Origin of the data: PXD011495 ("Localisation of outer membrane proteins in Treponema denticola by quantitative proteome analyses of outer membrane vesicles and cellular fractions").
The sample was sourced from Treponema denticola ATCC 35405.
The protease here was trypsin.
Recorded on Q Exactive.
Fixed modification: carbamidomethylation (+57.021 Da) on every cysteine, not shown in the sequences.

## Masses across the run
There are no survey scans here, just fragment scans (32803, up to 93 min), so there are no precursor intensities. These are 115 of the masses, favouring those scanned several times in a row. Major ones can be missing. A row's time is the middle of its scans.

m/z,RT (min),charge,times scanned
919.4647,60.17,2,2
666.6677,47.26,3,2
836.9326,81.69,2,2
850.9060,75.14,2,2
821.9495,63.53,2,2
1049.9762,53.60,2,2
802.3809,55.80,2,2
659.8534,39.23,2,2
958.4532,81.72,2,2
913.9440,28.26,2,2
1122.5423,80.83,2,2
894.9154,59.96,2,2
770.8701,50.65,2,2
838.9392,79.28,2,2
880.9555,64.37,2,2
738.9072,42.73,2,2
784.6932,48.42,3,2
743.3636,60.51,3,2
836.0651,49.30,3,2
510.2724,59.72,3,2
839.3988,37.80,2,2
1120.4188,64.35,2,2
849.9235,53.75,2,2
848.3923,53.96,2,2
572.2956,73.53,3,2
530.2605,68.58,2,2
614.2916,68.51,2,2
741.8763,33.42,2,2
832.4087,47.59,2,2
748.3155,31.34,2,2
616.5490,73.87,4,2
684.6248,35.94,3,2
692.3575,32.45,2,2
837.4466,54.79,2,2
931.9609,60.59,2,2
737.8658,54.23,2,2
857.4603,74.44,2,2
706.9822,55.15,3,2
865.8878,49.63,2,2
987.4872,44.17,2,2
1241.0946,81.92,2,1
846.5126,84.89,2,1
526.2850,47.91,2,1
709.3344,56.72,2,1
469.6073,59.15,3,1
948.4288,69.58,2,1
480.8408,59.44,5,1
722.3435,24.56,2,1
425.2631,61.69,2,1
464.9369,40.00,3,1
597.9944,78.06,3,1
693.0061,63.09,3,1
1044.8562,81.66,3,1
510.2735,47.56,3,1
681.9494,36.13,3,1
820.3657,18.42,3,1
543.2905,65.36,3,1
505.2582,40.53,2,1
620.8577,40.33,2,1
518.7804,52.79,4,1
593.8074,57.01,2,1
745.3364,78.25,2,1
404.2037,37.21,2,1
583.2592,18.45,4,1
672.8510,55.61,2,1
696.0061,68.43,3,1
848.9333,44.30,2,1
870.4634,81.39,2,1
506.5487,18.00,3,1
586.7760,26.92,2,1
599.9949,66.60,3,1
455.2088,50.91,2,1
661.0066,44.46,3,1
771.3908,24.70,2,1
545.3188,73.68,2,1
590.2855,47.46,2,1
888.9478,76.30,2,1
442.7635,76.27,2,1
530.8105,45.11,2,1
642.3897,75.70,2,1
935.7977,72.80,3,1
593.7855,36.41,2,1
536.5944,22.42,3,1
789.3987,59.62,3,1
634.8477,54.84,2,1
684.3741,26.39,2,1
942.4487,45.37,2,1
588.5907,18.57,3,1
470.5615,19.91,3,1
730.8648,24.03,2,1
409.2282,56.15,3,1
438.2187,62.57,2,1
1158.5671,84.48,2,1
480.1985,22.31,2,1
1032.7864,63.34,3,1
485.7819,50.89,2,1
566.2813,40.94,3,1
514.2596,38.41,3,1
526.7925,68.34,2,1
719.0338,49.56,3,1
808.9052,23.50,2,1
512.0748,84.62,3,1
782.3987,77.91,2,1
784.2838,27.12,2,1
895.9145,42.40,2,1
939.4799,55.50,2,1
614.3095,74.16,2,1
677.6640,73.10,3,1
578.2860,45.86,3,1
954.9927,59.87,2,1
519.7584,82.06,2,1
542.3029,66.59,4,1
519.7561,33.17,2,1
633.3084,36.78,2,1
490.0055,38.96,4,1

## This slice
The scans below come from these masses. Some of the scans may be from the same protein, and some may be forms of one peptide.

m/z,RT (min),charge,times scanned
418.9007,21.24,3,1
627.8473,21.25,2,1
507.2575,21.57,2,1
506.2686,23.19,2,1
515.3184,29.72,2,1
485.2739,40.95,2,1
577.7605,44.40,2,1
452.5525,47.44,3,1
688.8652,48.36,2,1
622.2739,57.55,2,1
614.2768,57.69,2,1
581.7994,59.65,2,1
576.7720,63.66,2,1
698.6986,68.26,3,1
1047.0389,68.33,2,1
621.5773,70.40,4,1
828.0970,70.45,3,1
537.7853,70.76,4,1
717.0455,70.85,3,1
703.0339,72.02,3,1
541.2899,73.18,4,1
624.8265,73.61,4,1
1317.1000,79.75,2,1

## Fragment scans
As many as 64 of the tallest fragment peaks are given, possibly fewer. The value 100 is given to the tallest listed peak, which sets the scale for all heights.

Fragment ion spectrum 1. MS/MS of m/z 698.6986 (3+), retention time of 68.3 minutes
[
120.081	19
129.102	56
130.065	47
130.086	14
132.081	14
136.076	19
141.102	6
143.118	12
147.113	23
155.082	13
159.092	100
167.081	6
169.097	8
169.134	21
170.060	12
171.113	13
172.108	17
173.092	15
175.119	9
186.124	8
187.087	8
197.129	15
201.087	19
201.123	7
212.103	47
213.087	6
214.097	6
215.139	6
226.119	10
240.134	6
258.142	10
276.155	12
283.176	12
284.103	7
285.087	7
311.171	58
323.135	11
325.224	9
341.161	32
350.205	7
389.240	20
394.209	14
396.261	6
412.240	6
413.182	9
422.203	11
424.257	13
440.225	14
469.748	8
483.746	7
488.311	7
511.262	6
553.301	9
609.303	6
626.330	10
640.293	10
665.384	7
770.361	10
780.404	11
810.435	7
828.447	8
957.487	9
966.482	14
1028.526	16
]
Leading candidate: WDKPVPGWVAEEPNVIEK at M+1 (99%)
Annotation: 147.113 y1+, 276.155 y2+, 389.240 y3+, 488.311 y4+, 350.205 y6++, 828.447 y7+, 957.487 y8+, 1028.526 y9+, 626.330 b5+, 780.404 b7+, 966.482 b8+, 483.746 b8++, 129.102 y1-H2O+, 130.086 y1-NH3+, 258.142 y2-H2O+, 810.435 y7-H2O+, 284.103 b2-H2O+, 413.182 b3-NH3+, 609.303 b5-NH3+, 311.171 internal PNV, 325.224 internal KPV, 341.161 internal PGW, 424.257 internal PNVI, 553.301 internal PNVIE, 159.092 immonium W

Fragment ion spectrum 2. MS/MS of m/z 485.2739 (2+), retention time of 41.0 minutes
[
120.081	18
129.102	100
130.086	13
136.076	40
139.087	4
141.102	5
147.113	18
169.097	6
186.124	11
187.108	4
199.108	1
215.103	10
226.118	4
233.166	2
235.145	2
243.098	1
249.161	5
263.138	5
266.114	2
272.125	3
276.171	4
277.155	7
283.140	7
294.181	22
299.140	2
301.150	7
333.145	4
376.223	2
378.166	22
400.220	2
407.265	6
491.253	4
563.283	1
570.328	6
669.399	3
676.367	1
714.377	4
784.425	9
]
Leading candidate: GKDVYLFK (99%)
Annotation: 147.113 y1+, 294.181 y2+, 407.265 y3+, 570.328 y4+, 669.399 y5+, 784.425 y6+, 186.124 b2+, 301.150 b3+, 400.220 b4+, 563.283 b5+, 676.367 b6+, 129.102 y1-H2O+, 130.086 y1-NH3+, 276.171 y2-H2O+, 277.155 y2-NH3+, 169.097 b2-NH3+, 283.140 b3-H2O+, 187.108 internal DV-CO, 215.103 internal DV, 235.145 internal VY-CO, 263.138 internal VY, 376.223 internal VYL, 378.166 internal DVY, 491.253 internal DVYL, 120.081 immonium F, 136.076 immonium Y

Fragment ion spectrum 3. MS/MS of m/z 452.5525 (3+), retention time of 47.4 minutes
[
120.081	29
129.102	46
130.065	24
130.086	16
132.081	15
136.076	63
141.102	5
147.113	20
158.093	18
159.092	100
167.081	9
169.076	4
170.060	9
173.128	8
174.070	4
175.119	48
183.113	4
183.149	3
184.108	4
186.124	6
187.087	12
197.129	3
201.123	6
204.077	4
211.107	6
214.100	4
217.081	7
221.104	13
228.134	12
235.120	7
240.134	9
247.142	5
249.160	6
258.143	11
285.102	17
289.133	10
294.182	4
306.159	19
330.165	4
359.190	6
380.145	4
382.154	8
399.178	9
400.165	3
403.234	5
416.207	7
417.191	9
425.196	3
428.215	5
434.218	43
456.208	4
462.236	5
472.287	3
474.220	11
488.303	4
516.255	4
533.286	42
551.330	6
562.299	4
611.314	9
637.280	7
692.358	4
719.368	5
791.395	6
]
Leading candidate: KETDYWVQMR (99%)
Annotation: 175.119 y1+, 306.159 y2+, 434.218 y3+, 533.286 y4+, 719.368 y5+, 258.143 b2+, 359.190 b3+, 474.220 b4+, 637.280 b5+, 158.093 y1-NH3+, 289.133 y2-NH3+, 416.207 y3-H2O+, 417.191 y3-NH3+, 516.255 y4-NH3+, 240.134 b2-H2O+, 456.208 b4-H2O+, 217.081 internal TD, 228.134 internal VQ, 380.145 internal TDY, 136.076 immonium Y, 159.092 immonium W

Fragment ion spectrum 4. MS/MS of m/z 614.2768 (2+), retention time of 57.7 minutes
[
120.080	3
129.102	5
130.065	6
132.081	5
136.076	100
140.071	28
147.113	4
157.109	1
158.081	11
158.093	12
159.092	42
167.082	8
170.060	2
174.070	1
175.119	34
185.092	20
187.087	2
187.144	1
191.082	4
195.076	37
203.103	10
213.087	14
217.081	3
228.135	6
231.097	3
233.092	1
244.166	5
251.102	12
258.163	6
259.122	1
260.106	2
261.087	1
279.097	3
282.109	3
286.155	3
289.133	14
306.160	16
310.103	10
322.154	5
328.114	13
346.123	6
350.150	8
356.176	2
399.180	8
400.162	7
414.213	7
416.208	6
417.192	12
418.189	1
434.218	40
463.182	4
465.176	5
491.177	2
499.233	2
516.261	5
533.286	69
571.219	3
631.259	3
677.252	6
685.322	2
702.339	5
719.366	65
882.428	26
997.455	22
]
Compared with scan 3, the neutral mass is about 128.10 Da lighter. The peaks in common include that scan's y1+, y2+, y3+, y4+ and y5+. Moved by the same mass: scan 3's b3+ to 231.097 (b2+ here), b4+ to 346.123 (b3+ here).
Leading candidate: ETDYWVQMR (99%)
Annotation: 175.119 y1+, 306.160 y2+, 434.218 y3+, 533.286 y4+, 719.366 y5+, 882.428 y6+, 997.455 y7+, 499.233 y7++, 231.097 b2+, 346.123 b3+, 157.109 y1-H2O+, 158.093 y1-NH3+, 289.133 y2-NH3+, 416.208 y3-H2O+, 417.192 y3-NH3+, 516.261 y4-NH3+, 702.339 y5-NH3+, 213.087 b2-H2O+, 328.114 b3-H2O+, 491.177 b4-H2O+, 677.252 b5-H2O+, 203.103 a2+, 217.081 internal TD, 228.135 internal VQ, 251.102 internal DY-CO, 260.106 internal QM, 279.097 internal DY, 286.155 internal WV, 322.154 internal YW-CO, 350.150 internal YW, 414.213 internal WVQ, 465.176 internal DYW, 136.076 immonium Y, 159.092 immonium W

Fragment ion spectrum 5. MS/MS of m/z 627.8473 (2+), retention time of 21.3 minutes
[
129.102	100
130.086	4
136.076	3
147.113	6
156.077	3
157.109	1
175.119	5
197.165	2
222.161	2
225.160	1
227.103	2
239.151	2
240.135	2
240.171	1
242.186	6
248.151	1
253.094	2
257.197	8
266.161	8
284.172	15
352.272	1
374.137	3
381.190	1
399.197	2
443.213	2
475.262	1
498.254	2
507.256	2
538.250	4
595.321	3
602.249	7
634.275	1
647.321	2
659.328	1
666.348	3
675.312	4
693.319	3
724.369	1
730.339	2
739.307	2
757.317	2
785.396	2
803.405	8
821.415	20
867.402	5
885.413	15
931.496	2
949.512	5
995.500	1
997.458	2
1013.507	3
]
Leading candidate: IKKPEM[Oxidation]LDHK (99%)
Annotation: 147.113 y1+, 284.172 y2+, 399.197 y3+, 659.328 y5+, 885.413 y7+, 443.213 y7++, 1013.507 y8+, 507.256 y8++, 242.186 b2+, 129.102 y1-H2O+, 130.086 y1-NH3+, 266.161 y2-H2O+, 381.190 y3-H2O+, 595.321 y5-CH4SO+, 821.415 y7-CH4SO+, 867.402 y7-H2O+, 949.512 y8-CH4SO+, 995.500 y8-H2O+, 475.262 y8-CH4SO++, 498.254 y8-H2O++, 225.160 b2-NH3+, 352.272 b3-H2O+, 374.137 internal PEM[Oxidation], 602.249 internal PEM[Oxidation]LD, 739.307 internal PEM[Oxidation]LDH

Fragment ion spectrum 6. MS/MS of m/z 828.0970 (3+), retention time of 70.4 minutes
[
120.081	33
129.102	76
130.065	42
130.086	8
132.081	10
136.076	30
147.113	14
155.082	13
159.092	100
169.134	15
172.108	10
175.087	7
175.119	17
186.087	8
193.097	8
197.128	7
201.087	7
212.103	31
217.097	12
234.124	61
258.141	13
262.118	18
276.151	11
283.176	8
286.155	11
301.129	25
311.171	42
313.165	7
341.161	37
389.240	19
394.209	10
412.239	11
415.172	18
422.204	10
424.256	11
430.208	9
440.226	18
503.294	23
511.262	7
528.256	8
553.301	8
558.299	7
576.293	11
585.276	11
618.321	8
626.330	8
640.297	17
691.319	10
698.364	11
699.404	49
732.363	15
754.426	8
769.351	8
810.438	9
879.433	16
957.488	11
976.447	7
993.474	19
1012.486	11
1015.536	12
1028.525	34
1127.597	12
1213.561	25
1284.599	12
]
Leading candidate: NFKWDKPVPGWVAEEPNVIEK (99%)
Annotation: 147.113 y1+, 389.240 y3+, 699.404 y6+, 957.488 y8+, 1028.525 y9+, 1127.597 y10+, 698.364 y18+++, 262.118 b2+, 576.293 b4+, 691.319 b5+, 1015.536 b8+, 129.102 y1-H2O+, 130.086 y1-NH3+, 810.438 y7-H2O+, 234.124 a2+, 311.171 internal PNV, 341.161 internal PGW, 424.256 internal PNVI, 430.208 internal KWD, 440.226 internal VPGW, 553.301 internal PNVIE, 558.299 internal KWDK, 120.081 immonium F, 159.092 immonium W

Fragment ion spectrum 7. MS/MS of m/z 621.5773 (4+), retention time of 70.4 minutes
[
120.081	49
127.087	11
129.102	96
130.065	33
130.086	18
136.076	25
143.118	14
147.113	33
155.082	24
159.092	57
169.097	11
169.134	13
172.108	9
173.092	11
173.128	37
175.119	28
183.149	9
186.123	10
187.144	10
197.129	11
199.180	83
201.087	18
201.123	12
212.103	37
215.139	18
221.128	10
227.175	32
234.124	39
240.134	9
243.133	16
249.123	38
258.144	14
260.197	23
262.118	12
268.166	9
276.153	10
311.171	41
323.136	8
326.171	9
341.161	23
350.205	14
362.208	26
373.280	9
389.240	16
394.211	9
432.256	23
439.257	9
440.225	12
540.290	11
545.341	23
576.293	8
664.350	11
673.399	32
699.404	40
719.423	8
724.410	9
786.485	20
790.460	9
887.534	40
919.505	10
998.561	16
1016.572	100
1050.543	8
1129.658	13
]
Leading candidate: NFKWDKPVPGWVAEEPNVIEK at M+1 (90%)
Annotation: 147.113 y1+, 276.153 y2+, 389.240 y3+, 699.404 y6+, 350.205 y6++, 262.118 b2+, 576.293 b4+, 129.102 y1-H2O+, 130.086 y1-NH3+, 258.144 y2-H2O+, 234.124 a2+, 311.171 internal PNV, 341.161 internal PGW, 120.081 immonium F, 159.092 immonium W

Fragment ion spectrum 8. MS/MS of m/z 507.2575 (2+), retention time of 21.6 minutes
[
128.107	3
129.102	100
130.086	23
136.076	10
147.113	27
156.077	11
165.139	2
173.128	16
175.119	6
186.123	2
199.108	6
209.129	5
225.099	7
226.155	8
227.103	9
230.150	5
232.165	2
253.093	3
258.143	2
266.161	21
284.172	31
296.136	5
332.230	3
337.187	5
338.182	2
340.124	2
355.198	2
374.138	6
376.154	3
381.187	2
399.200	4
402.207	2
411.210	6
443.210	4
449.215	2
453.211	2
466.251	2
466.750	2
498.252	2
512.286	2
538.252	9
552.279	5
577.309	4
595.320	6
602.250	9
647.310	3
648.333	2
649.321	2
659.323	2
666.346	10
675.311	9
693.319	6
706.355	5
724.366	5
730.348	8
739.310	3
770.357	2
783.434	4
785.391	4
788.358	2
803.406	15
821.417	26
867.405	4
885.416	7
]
Compared with scan 5, this peptide measures about 241.18 Da lighter. The peaks in common include scan 5's y1+, y2+, y3+, y5+, y7+ and y7++.
Leading candidate: KPEM[Oxidation]LDHK (99%)
Annotation: 147.113 y1+, 284.172 y2+, 399.200 y3+, 512.286 y4+, 659.323 y5+, 788.358 y6+, 885.416 y7+, 443.210 y7++, 226.155 b2+, 355.198 b3+, 730.348 b6+, 867.405 b7+, 129.102 y1-H2O+, 130.086 y1-NH3+, 266.161 y2-H2O+, 381.187 y3-H2O+, 595.320 y5-CH4SO+, 724.366 y6-CH4SO+, 770.357 y6-H2O+, 821.417 y7-CH4SO+, 411.210 y7-CH4SO++, 209.129 b2-NH3+, 337.187 b3-H2O+, 666.346 b6-CH4SO+, 803.406 b7-CH4SO+, 498.252 parent-H2O++, 374.138 internal PEM[Oxidation], 376.154 internal M[Oxidation]LD, 602.250 internal PEM[Oxidation]LD, 739.310 internal PEM[Oxidation]LDH

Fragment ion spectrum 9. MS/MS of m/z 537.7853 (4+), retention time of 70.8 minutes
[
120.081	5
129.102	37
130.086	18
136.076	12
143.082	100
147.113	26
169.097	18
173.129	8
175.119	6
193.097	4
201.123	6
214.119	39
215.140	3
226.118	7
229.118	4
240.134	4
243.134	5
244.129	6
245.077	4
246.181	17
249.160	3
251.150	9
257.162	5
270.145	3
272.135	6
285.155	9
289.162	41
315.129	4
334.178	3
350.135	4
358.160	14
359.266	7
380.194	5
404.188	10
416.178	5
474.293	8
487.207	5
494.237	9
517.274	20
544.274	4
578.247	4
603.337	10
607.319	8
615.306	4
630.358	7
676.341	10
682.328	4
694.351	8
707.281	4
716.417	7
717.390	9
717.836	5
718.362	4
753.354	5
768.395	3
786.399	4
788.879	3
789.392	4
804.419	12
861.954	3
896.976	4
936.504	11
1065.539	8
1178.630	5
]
Leading candidate: AAAAAAGDKDKIEGYLEDIVK (99%)
Annotation: 147.113 y1+, 246.181 y2+, 359.266 y3+, 474.293 y4+, 603.337 y5+, 716.417 y6+, 936.504 y8+, 1065.539 y9+, 1178.630 y10+, 896.976 y16++, 143.082 b2+, 214.119 b3+, 285.155 b4+, 129.102 y1-H2O+, 130.086 y1-NH3+, 257.162 a4+, 201.123 internal DI-CO, 215.140 internal IE-CO, 229.118 internal DI, 243.134 internal IE, 244.129 internal DK, 245.077 internal ED, 315.129 internal AAGD, 334.178 internal GYL, 350.135 internal EGY, 358.160 internal LED, 416.178 internal GDKD, 136.076 immonium Y

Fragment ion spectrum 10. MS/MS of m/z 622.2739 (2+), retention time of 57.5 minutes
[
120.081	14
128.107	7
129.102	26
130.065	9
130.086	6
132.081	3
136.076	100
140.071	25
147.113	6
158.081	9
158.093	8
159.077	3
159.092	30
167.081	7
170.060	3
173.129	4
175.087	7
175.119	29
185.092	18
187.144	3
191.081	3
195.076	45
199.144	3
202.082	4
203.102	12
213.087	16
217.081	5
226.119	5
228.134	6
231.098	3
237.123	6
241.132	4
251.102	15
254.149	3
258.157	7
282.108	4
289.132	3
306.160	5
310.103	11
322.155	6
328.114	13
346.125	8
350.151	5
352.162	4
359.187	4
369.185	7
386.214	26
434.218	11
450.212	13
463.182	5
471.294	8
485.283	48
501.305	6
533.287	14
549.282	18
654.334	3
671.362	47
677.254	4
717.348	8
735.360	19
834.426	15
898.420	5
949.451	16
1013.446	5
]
Against scan 4, the neutral mass is about 15.99 Da heavier. Recurring here: scan 4's b2+, b3+ and y1+. Shifted by that mass: scan 4's y2+ to 322.155, y3+ to 450.212, y4+ to 549.282, y5+ to 735.360, y6+ to 898.420.
Leading candidate: ETDYWVQM[Oxidation]R (99%)
Annotation: 175.119 y1+, 322.155 y2+, 450.212 y3+, 549.282 y4+, 735.360 y5+, 898.420 y6+, 1013.446 y7+, 231.098 b2+, 346.125 b3+, 158.093 y1-NH3+, 258.157 y2-CH4SO+, 386.214 y3-CH4SO+, 485.283 y4-CH4SO+, 671.362 y5-CH4SO+, 834.426 y6-CH4SO+, 949.451 y7-CH4SO+, 213.087 b2-H2O+, 328.114 b3-H2O+, 677.254 b5-H2O+, 203.102 a2+, 136.076 immonium Y, 159.092 immonium W

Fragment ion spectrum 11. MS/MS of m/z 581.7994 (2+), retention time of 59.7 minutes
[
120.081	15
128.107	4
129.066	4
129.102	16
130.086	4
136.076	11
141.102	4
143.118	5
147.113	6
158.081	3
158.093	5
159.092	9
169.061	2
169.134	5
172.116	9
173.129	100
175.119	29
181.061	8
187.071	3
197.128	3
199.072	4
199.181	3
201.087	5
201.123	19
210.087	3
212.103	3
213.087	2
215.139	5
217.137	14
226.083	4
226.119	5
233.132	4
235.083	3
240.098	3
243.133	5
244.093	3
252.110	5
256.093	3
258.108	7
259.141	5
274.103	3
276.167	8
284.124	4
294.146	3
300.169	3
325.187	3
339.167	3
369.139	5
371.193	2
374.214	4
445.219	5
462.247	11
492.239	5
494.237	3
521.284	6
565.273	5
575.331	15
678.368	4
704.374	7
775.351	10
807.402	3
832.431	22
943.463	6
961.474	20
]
Leading candidate: SLEGAELWTR at M+1 (99%)
Annotation: 175.119 y1+, 276.167 y2+, 462.247 y3+, 575.331 y4+, 704.374 y5+, 832.431 y7+, 961.474 y8+, 201.123 b2+, 158.093 y1-NH3+, 259.141 y2-NH3+, 445.219 y3-NH3+, 943.463 y8-H2O+, 173.129 a2+, 129.066 internal GA, 169.061 internal EG-H2O, 187.071 internal EG, 201.087 internal AE, 215.139 internal LE-CO, 240.098 internal EGA-H2O, 243.133 internal LE, 258.108 internal EGA, 300.169 internal LW, 371.193 internal LEGA, 159.092 immonium W

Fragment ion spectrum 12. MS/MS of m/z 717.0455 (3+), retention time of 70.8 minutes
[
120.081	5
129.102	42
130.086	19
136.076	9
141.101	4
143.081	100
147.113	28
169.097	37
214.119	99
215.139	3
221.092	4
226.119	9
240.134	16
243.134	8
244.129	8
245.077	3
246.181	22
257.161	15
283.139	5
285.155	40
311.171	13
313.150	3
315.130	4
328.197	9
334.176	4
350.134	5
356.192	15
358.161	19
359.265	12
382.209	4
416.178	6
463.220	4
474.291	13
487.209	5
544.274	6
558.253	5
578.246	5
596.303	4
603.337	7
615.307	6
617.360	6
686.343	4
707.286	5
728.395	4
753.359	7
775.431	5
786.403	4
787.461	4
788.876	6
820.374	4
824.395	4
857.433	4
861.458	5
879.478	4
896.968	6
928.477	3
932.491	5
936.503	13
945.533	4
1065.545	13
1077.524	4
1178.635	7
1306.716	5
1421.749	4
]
Leading candidate: AAAAAAGDKDKIEGYLEDIVK at M+1 (99%)
Annotation: 147.113 y1+, 246.181 y2+, 359.265 y3+, 474.291 y4+, 603.337 y5+, 879.478 y7+, 936.503 y8+, 1065.545 y9+, 1178.635 y10+, 1306.716 y11+, 1421.749 y12+, 775.431 y13++, 861.458 y15++, 896.968 y16++, 932.491 y17++, 143.081 b2+, 214.119 b3+, 285.155 b4+, 356.192 b5+, 129.102 y1-H2O+, 130.086 y1-NH3+, 824.395 b10-H2O+, 257.161 a4+, 328.197 a5+, 215.139 internal IE-CO, 221.092 internal GY, 243.134 internal IE, 244.129 internal DK, 245.077 internal ED, 315.130 internal AAGD, 334.176 internal GYL, 350.134 internal EGY, 358.161 internal LED, 416.178 internal GDKD, 463.220 internal IEGY, 136.076 immonium Y

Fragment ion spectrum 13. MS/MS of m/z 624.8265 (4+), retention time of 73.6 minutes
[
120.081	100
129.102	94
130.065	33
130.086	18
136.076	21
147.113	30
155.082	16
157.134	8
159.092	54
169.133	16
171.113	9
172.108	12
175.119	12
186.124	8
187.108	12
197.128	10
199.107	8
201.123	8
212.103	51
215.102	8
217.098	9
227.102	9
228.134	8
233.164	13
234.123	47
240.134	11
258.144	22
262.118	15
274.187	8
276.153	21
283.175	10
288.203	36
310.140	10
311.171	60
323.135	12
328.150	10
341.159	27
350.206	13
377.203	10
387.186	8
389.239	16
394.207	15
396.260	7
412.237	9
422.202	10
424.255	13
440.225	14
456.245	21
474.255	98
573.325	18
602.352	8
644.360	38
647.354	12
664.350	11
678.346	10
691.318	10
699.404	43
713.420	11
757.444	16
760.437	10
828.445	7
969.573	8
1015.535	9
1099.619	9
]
Compared with scan 6, this peptide measures about 14.01 Da heavier. The peaks in common include scan 6's b2+, b5+, b8+, y1+, y3+ and y6+.
Leading candidate: NFKWDKPVPGWVAE[Methyl]EPNVIEK (80%); alternatively NFKWDKPVPGWVAEE[Methyl]PNVIEK (5%); alternatively anything else (15%)
Annotation for the leading candidate: 147.113 y1+, 276.153 y2+, 389.239 y3+, 602.352 y5+, 699.404 y6+, 350.206 y6++, 828.445 y7+, 664.350 y11++, 262.118 b2+, 691.318 b5+, 1015.535 b8+, 678.346 b11++, 129.102 y1-H2O+, 130.086 y1-NH3+, 258.144 y2-H2O+, 234.123 a2+, 311.171 internal PNV, 341.159 internal PGW, 424.255 internal PNVI, 440.225 internal VPGW, 456.245 internal NVIE, 120.081 immonium F, 159.092 immonium W

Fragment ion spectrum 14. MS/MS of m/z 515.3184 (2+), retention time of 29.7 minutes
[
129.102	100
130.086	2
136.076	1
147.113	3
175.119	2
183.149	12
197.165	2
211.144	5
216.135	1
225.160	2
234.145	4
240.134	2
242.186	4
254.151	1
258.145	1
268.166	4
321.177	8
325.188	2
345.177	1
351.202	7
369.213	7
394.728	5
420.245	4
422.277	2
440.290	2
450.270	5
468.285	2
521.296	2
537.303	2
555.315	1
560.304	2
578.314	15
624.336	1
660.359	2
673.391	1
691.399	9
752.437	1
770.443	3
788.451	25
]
Leading candidate: LKPLGTVSSK (99%)
Annotation: 147.113 y1+, 234.145 y2+, 321.177 y3+, 420.245 y4+, 521.296 y5+, 578.314 y6+, 691.399 y7+, 788.451 y8+, 394.728 y8++, 242.186 b2+, 129.102 y1-H2O+, 130.086 y1-NH3+, 216.135 y2-H2O+, 560.304 y6-H2O+, 673.391 y7-H2O+, 770.443 y8-H2O+, 225.160 b2-NH3+, 240.134 internal GTV-H2O, 258.145 internal GTV, 268.166 internal PLG, 345.177 internal GTVS, 369.213 internal PLGT, 468.285 internal PLGTV, 555.315 internal PLGTVS

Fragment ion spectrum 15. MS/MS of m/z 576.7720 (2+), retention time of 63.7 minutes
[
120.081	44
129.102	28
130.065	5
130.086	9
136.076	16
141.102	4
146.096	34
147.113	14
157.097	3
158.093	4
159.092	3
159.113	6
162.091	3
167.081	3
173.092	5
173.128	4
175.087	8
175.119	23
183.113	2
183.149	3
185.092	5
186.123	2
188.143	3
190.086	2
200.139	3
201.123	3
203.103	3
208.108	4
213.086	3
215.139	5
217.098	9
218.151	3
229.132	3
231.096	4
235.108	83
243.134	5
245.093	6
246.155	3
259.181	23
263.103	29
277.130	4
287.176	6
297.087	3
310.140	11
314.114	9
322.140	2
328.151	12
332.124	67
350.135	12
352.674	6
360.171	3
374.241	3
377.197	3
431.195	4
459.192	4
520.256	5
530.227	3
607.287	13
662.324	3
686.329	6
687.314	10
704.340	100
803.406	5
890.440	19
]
Leading candidate: DFSVPSE[Methyl]MAR (90%)
Annotation: 175.119 y1+, 246.155 y2+, 377.197 y3+, 520.256 y4+, 607.287 y5+, 704.340 y6+, 352.674 y6++, 803.406 y7+, 890.440 y8+, 263.103 b2+, 350.135 b3+, 158.093 y1-NH3+, 229.132 y2-NH3+, 360.171 y3-NH3+, 686.329 y6-H2O+, 687.314 y6-NH3+, 245.093 b2-H2O+, 332.124 b3-H2O+, 431.195 b4-H2O+, 235.108 a2+, 322.140 a3+, 157.097 internal PS-CO, 167.081 internal PS-H2O, 185.092 internal PS, 203.103 internal SE[Methyl]-CO, 213.086 internal SE[Methyl]-H2O, 231.096 internal SE[Methyl], 310.140 internal PSE[Methyl]-H2O, 328.151 internal PSE[Methyl], 459.192 internal PSE[Methyl]M, 530.227 internal PSE[Methyl]MA, 120.081 immonium F

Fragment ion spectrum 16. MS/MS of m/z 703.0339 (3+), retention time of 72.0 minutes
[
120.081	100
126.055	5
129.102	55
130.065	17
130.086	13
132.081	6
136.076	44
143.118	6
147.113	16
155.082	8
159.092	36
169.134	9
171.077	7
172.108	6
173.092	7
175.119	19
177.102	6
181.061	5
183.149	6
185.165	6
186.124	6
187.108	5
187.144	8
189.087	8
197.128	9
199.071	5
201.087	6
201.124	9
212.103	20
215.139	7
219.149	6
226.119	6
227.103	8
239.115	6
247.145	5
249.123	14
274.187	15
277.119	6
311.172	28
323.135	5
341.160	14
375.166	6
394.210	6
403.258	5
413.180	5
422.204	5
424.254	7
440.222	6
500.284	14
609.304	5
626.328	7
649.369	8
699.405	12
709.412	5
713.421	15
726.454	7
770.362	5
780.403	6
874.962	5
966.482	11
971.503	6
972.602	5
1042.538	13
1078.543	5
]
Leading candidate: WDKPVPGWVAEEPNVIE[Methyl]K (30%); alternatively anything else (70%)
Annotation: 147.113 y1+, 403.258 y3+, 713.421 y6+, 971.503 y8+, 1042.538 y9+, 626.328 b5+, 780.403 b7+, 966.482 b8+, 129.102 y1-H2O+, 130.086 y1-NH3+, 413.180 b3-NH3+, 609.304 b5-NH3+, 159.092 immonium W

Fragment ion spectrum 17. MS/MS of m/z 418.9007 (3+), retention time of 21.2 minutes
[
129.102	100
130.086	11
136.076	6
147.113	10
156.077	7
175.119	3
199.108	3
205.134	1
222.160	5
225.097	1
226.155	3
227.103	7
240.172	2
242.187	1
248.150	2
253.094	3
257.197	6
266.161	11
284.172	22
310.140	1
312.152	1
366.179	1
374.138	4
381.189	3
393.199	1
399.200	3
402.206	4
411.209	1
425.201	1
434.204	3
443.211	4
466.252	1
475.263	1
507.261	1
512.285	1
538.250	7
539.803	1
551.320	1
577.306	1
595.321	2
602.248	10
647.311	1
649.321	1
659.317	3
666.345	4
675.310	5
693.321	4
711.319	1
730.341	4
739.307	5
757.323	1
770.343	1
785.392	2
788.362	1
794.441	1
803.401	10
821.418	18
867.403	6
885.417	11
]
Same neutral mass as scan 5, at another charge and at about the same time. Recurring here: that scan's b2+, y1+, y2+, y3+, y5+, y7+, y7++ and y8++.
Leading candidate: IKKPEM[Oxidation]LDHK (99%)
Annotation: 147.113 y1+, 284.172 y2+, 399.200 y3+, 512.285 y4+, 659.317 y5+, 788.362 y6+, 885.417 y7+, 443.211 y7++, 507.261 y8++, 242.187 b2+, 129.102 y1-H2O+, 130.086 y1-NH3+, 266.161 y2-H2O+, 381.189 y3-H2O+, 595.321 y5-CH4SO+, 770.343 y6-H2O+, 821.418 y7-CH4SO+, 867.403 y7-H2O+, 411.209 y7-CH4SO++, 434.204 y7-H2O++, 475.263 y8-CH4SO++, 366.179 internal LDH, 374.138 internal PEM[Oxidation], 602.248 internal PEM[Oxidation]LD, 739.307 internal PEM[Oxidation]LDH

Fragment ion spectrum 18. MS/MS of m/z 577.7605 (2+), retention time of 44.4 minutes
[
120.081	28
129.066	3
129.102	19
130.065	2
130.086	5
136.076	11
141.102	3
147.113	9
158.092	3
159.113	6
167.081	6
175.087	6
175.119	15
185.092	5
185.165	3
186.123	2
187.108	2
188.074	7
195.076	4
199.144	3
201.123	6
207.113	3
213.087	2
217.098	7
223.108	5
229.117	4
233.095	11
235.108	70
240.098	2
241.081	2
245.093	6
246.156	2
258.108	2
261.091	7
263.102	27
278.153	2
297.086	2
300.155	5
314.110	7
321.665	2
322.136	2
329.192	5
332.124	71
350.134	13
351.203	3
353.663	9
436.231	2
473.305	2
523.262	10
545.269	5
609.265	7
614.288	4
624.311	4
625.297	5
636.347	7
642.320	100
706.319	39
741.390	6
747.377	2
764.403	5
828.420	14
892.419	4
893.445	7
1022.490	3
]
Compared with scan 15, the neutral mass is about 1.98 Da heavier. Recurring here: that scan's b2+, b3+, y1+ and y2+. Moved by the same mass, divided by the ion's charge: scan 15's y5+ to 609.265, y6+ to 706.319, y6++ to 353.663, y8+ to 892.419.
Leading candidate: DFSVPSEM[Oxidation]AR (99%)
Annotation: 175.119 y1+, 246.156 y2+, 609.265 y5+, 706.319 y6+, 353.663 y6++, 892.419 y8+, 263.102 b2+, 350.134 b3+, 158.092 y1-NH3+, 329.192 y3-CH4SO+, 545.269 y5-CH4SO+, 642.320 y6-CH4SO+, 321.665 y6-CH4SO++, 741.390 y7-CH4SO+, 828.420 y8-CH4SO+, 245.093 b2-H2O+, 332.124 b3-H2O+, 235.108 a2+, 322.136 a3+, 159.113 internal SV-CO, 167.081 internal PS-H2O, 185.092 internal PS, 187.108 internal SV, 120.081 immonium F

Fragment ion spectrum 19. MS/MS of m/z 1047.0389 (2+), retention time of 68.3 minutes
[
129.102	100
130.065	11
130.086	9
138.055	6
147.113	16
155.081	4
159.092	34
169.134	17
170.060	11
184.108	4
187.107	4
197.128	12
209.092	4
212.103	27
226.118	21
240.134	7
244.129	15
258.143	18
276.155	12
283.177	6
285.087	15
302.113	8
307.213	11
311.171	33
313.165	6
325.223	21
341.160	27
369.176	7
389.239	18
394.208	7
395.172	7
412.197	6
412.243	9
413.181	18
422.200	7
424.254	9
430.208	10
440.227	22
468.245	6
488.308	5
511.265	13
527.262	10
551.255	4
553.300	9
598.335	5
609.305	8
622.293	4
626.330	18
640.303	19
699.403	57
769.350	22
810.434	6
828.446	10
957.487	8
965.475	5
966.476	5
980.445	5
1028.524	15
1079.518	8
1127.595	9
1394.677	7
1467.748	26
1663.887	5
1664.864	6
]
Against scan 6, this peptide measures about 389.21 Da lighter. The peaks in common include that scan's y1+, y3+, y6+, y8+, y9+ and y10+. Moved by the same mass: that scan's b5+ to 302.113 (b2+ here), b8+ to 626.330 (b5+ here).
Leading candidate: WDKPVPGWVAEEPNVIEK (99%)
Annotation: 147.113 y1+, 276.155 y2+, 389.239 y3+, 488.308 y4+, 699.403 y6+, 828.446 y7+, 957.487 y8+, 1028.524 y9+, 1127.595 y10+, 1467.748 y13+, 302.113 b2+, 430.208 b3+, 527.262 b4+, 626.330 b5+, 966.476 b8+, 1394.677 b12+, 129.102 y1-H2O+, 130.086 y1-NH3+, 258.143 y2-H2O+, 810.434 y7-H2O+, 412.197 b3-H2O+, 413.181 b3-NH3+, 609.305 b5-NH3+, 965.475 b17-NH3++, 598.335 a5+, 311.171 internal PNV, 325.223 internal KPV, 341.160 internal PGW, 424.254 internal PNVI, 440.227 internal VPGW, 511.265 internal PGWVA, 553.300 internal PNVIE, 159.092 immonium W

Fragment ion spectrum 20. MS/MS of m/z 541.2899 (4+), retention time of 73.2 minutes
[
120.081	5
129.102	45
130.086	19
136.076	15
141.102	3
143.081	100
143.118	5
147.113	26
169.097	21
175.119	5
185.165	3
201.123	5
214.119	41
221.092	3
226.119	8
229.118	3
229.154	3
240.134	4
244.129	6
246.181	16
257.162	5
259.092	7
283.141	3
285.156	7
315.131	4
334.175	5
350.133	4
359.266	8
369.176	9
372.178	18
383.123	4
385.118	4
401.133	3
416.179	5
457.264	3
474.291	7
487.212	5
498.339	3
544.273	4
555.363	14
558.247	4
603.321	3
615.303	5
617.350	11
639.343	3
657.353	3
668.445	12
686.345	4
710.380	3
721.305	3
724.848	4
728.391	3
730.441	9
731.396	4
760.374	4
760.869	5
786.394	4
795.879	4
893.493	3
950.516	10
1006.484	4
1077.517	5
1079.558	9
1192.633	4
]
Against scan 9, the neutral mass is about 14.02 Da heavier. Recurring here: scan 9's b2+, b3+, b4+, y1+, y2+, y3+ and y4+. Shifted by that mass: that scan's y5+ to 617.350, y6+ to 730.441, y8+ to 950.516, y9+ to 1079.558, y10+ to 1192.633.
Leading candidate: AAAAAAGDKDKIEGYLE[Methyl]DIVK (90%)
Annotation: 147.113 y1+, 246.181 y2+, 359.266 y3+, 474.291 y4+, 617.350 y5+, 730.441 y6+, 893.493 y7+, 950.516 y8+, 1079.558 y9+, 1192.633 y10+, 143.081 b2+, 214.119 b3+, 285.156 b4+, 129.102 y1-H2O+, 130.086 y1-NH3+, 229.154 y2-NH3+, 457.264 y4-NH3+, 257.162 a4+, 201.123 internal DI-CO, 221.092 internal GY, 229.118 internal DI, 244.129 internal DK, 259.092 internal E[Methyl]D, 315.131 internal AAGD, 334.175 internal GYL, 350.133 internal EGY, 372.178 internal LE[Methyl]D, 416.179 internal GDKD, 136.076 immonium Y

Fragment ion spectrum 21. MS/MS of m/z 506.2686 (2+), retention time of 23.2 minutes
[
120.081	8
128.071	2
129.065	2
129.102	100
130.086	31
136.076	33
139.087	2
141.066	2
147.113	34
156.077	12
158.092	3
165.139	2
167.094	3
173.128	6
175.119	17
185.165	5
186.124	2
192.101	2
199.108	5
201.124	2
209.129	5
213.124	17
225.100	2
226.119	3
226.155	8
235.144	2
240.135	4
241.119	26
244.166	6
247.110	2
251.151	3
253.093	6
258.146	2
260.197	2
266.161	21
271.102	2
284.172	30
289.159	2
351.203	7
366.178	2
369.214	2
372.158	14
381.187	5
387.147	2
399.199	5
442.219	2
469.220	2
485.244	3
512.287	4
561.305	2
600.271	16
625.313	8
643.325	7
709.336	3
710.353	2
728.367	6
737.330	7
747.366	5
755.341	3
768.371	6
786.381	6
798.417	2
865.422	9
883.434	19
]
Relative to scan 8, the neutral mass is about 1.98 Da lighter. Shared peaks include scan 8's b2+, y1+, y2+, y3+ and y4+. Shifted by that mass, divided by the ion's charge: scan 8's b6+ to 728.367, b7+ to 865.422, y6+ to 786.381, y7+ to 883.434, y7++ to 442.219.
Leading candidate: KPE[Methyl]MLDHK (90%)
Annotation: 147.113 y1+, 284.172 y2+, 399.199 y3+, 512.287 y4+, 643.325 y5+, 786.381 y6+, 883.434 y7+, 442.219 y7++, 226.155 b2+, 369.214 b3+, 728.367 b6+, 865.422 b7+, 129.102 y1-H2O+, 130.086 y1-NH3+, 266.161 y2-H2O+, 381.187 y3-H2O+, 625.313 y5-H2O+, 768.371 y6-H2O+, 209.129 b2-NH3+, 351.203 b3-H2O+, 710.353 b6-H2O+, 366.178 internal LDH, 372.158 internal PE[Methyl]M, 485.244 internal PE[Methyl]ML, 600.271 internal PE[Methyl]MLD, 737.330 internal PE[Methyl]MLDH

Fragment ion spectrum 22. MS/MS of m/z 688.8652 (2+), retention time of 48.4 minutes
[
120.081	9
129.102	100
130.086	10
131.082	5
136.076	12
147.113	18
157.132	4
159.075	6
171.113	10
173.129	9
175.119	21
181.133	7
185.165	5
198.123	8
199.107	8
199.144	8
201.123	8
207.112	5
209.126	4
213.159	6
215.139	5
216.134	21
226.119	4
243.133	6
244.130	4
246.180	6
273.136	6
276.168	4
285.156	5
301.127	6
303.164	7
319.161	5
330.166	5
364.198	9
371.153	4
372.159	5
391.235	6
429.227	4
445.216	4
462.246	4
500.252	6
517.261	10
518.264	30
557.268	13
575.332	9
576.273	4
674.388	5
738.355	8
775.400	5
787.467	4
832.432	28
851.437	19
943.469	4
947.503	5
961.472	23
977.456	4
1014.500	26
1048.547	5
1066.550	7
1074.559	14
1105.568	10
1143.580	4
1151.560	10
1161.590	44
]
Leading candidate: SKSLEGAELWTR (99%)
Annotation: 175.119 y1+, 276.168 y2+, 462.246 y3+, 575.332 y4+, 832.432 y7+, 961.472 y8+, 1074.559 y9+, 1161.590 y10+, 216.134 b2+, 303.164 b3+, 445.216 y3-NH3+, 943.469 y8-H2O+, 1143.580 y10-H2O+, 198.123 b2-H2O+, 199.107 b2-NH3+, 285.156 b3-H2O+, 330.166 internal SLE, 500.252 internal AELW

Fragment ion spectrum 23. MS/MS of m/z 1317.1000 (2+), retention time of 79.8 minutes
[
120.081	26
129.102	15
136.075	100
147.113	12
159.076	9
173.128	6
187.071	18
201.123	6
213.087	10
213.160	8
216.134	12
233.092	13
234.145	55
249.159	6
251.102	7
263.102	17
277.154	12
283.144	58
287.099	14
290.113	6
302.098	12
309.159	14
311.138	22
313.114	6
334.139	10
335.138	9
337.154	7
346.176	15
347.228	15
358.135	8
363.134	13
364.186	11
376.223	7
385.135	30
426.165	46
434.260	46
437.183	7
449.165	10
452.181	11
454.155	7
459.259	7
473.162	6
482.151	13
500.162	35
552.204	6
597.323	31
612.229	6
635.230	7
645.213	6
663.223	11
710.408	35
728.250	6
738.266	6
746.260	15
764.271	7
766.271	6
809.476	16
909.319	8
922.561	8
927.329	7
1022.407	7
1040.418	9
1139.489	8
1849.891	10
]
Leading candidate: YFDADGNPDGDDYTYLVLYSISK at M+2 (98%)
Annotation: 147.113 y1+, 234.145 y2+, 347.228 y3+, 434.260 y4+, 597.323 y5+, 710.408 y6+, 809.476 y7+, 922.561 y8+, 311.138 b2+, 426.165 b3+, 612.229 b5+, 129.102 y1-H2O+, 216.134 y2-H2O+, 766.271 b7-NH3+, 283.144 a2+, 159.076 internal DA-CO, 173.128 internal SI-CO, 187.071 internal DA, 201.123 internal SI, 213.087 internal PD, 213.160 internal LV, 233.092 internal YS-H2O, 249.159 internal YL-CO, 251.102 internal YS, 263.102 internal FD, 277.154 internal YL, 287.099 internal DGN, 302.098 internal DAD, 334.139 internal FDA, 346.176 internal LYS-H2O, 358.135 internal ADGN, 364.186 internal LYS, 376.223 internal YLV, 385.135 internal PDGD, 449.165 internal FDAD, 500.162 internal PDGDD, 663.223 internal PDGDDY, 120.081 immonium F, 136.075 immonium Y

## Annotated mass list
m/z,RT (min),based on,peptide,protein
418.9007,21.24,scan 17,IKKPEM[Oxidation]LDHK,Lipoprotein (Q73PR5)
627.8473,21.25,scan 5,IKKPEM[Oxidation]LDHK,Lipoprotein (Q73PR5)
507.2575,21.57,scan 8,KPEM[Oxidation]LDHK,Lipoprotein (Q73PR5)
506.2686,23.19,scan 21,KPE[Methyl]MLDHK,Lipoprotein (Q73PR5)
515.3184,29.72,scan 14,LKPLGTVSSK,Lipoprotein (Q73PR5)
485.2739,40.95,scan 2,GKDVYLFK,Lipoprotein (Q73PR5)
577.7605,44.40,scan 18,DFSVPSEM[Oxidation]AR,Lipoprotein (Q73PR5)
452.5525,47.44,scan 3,KETDYWVQMR,Lipoprotein (Q73PR5)
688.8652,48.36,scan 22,SKSLEGAELWTR,Lipoprotein (Q73PR5)
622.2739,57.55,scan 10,ETDYWVQM[Oxidation]R,Lipoprotein (Q73PR5)
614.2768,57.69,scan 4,ETDYWVQMR,Lipoprotein (Q73PR5)
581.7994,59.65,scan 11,SLEGAELWTR at M+1,Lipoprotein (Q73PR5)
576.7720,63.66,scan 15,DFSVPSE[Methyl]MAR,Lipoprotein (Q73PR5)
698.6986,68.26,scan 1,WDKPVPGWVAEEPNVIEK at M+1,Lipoprotein (Q73PR5)
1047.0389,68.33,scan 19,WDKPVPGWVAEEPNVIEK,Lipoprotein (Q73PR5)
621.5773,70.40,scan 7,NFKWDKPVPGWVAEEPNVIEK at M+1,Lipoprotein (Q73PR5)
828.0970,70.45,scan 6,NFKWDKPVPGWVAEEPNVIEK,Lipoprotein (Q73PR5)
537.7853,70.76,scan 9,AAAAAAGDKDKIEGYLEDIVK,Lipoprotein (Q73PR5)
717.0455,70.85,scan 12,AAAAAAGDKDKIEGYLEDIVK at M+1,Lipoprotein (Q73PR5)
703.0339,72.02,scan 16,WDKPVPGWVAEEPNVIE[Methyl]K (only a guess),"Lipoprotein (Q73PR5), if the peptide is right"
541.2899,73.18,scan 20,AAAAAAGDKDKIEGYLE[Methyl]DIVK,Lipoprotein (Q73PR5)
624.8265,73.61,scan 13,NFKWDKPVPGWVAE[Methyl]EPNVIEK (site uncertain),Lipoprotein (Q73PR5)
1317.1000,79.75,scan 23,YFDADGNPDGDDYTYLVLYSISK at M+2,Lipoprotein (Q73PR5)

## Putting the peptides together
- Scans 1, 2, 3, 4, 5, 6, 7, 8, 9, 10, 11, 12, 13, 14, 15, 17, 18, 19, 20, 21, 22 and 23: 13 peptides of Lipoprotein (TDE_0731, Q73PR5). These scans cover residues 25-65, 71-78, 84-105, 115-135 and 147-179 of its 218 residues. Scan 16 may belong here too.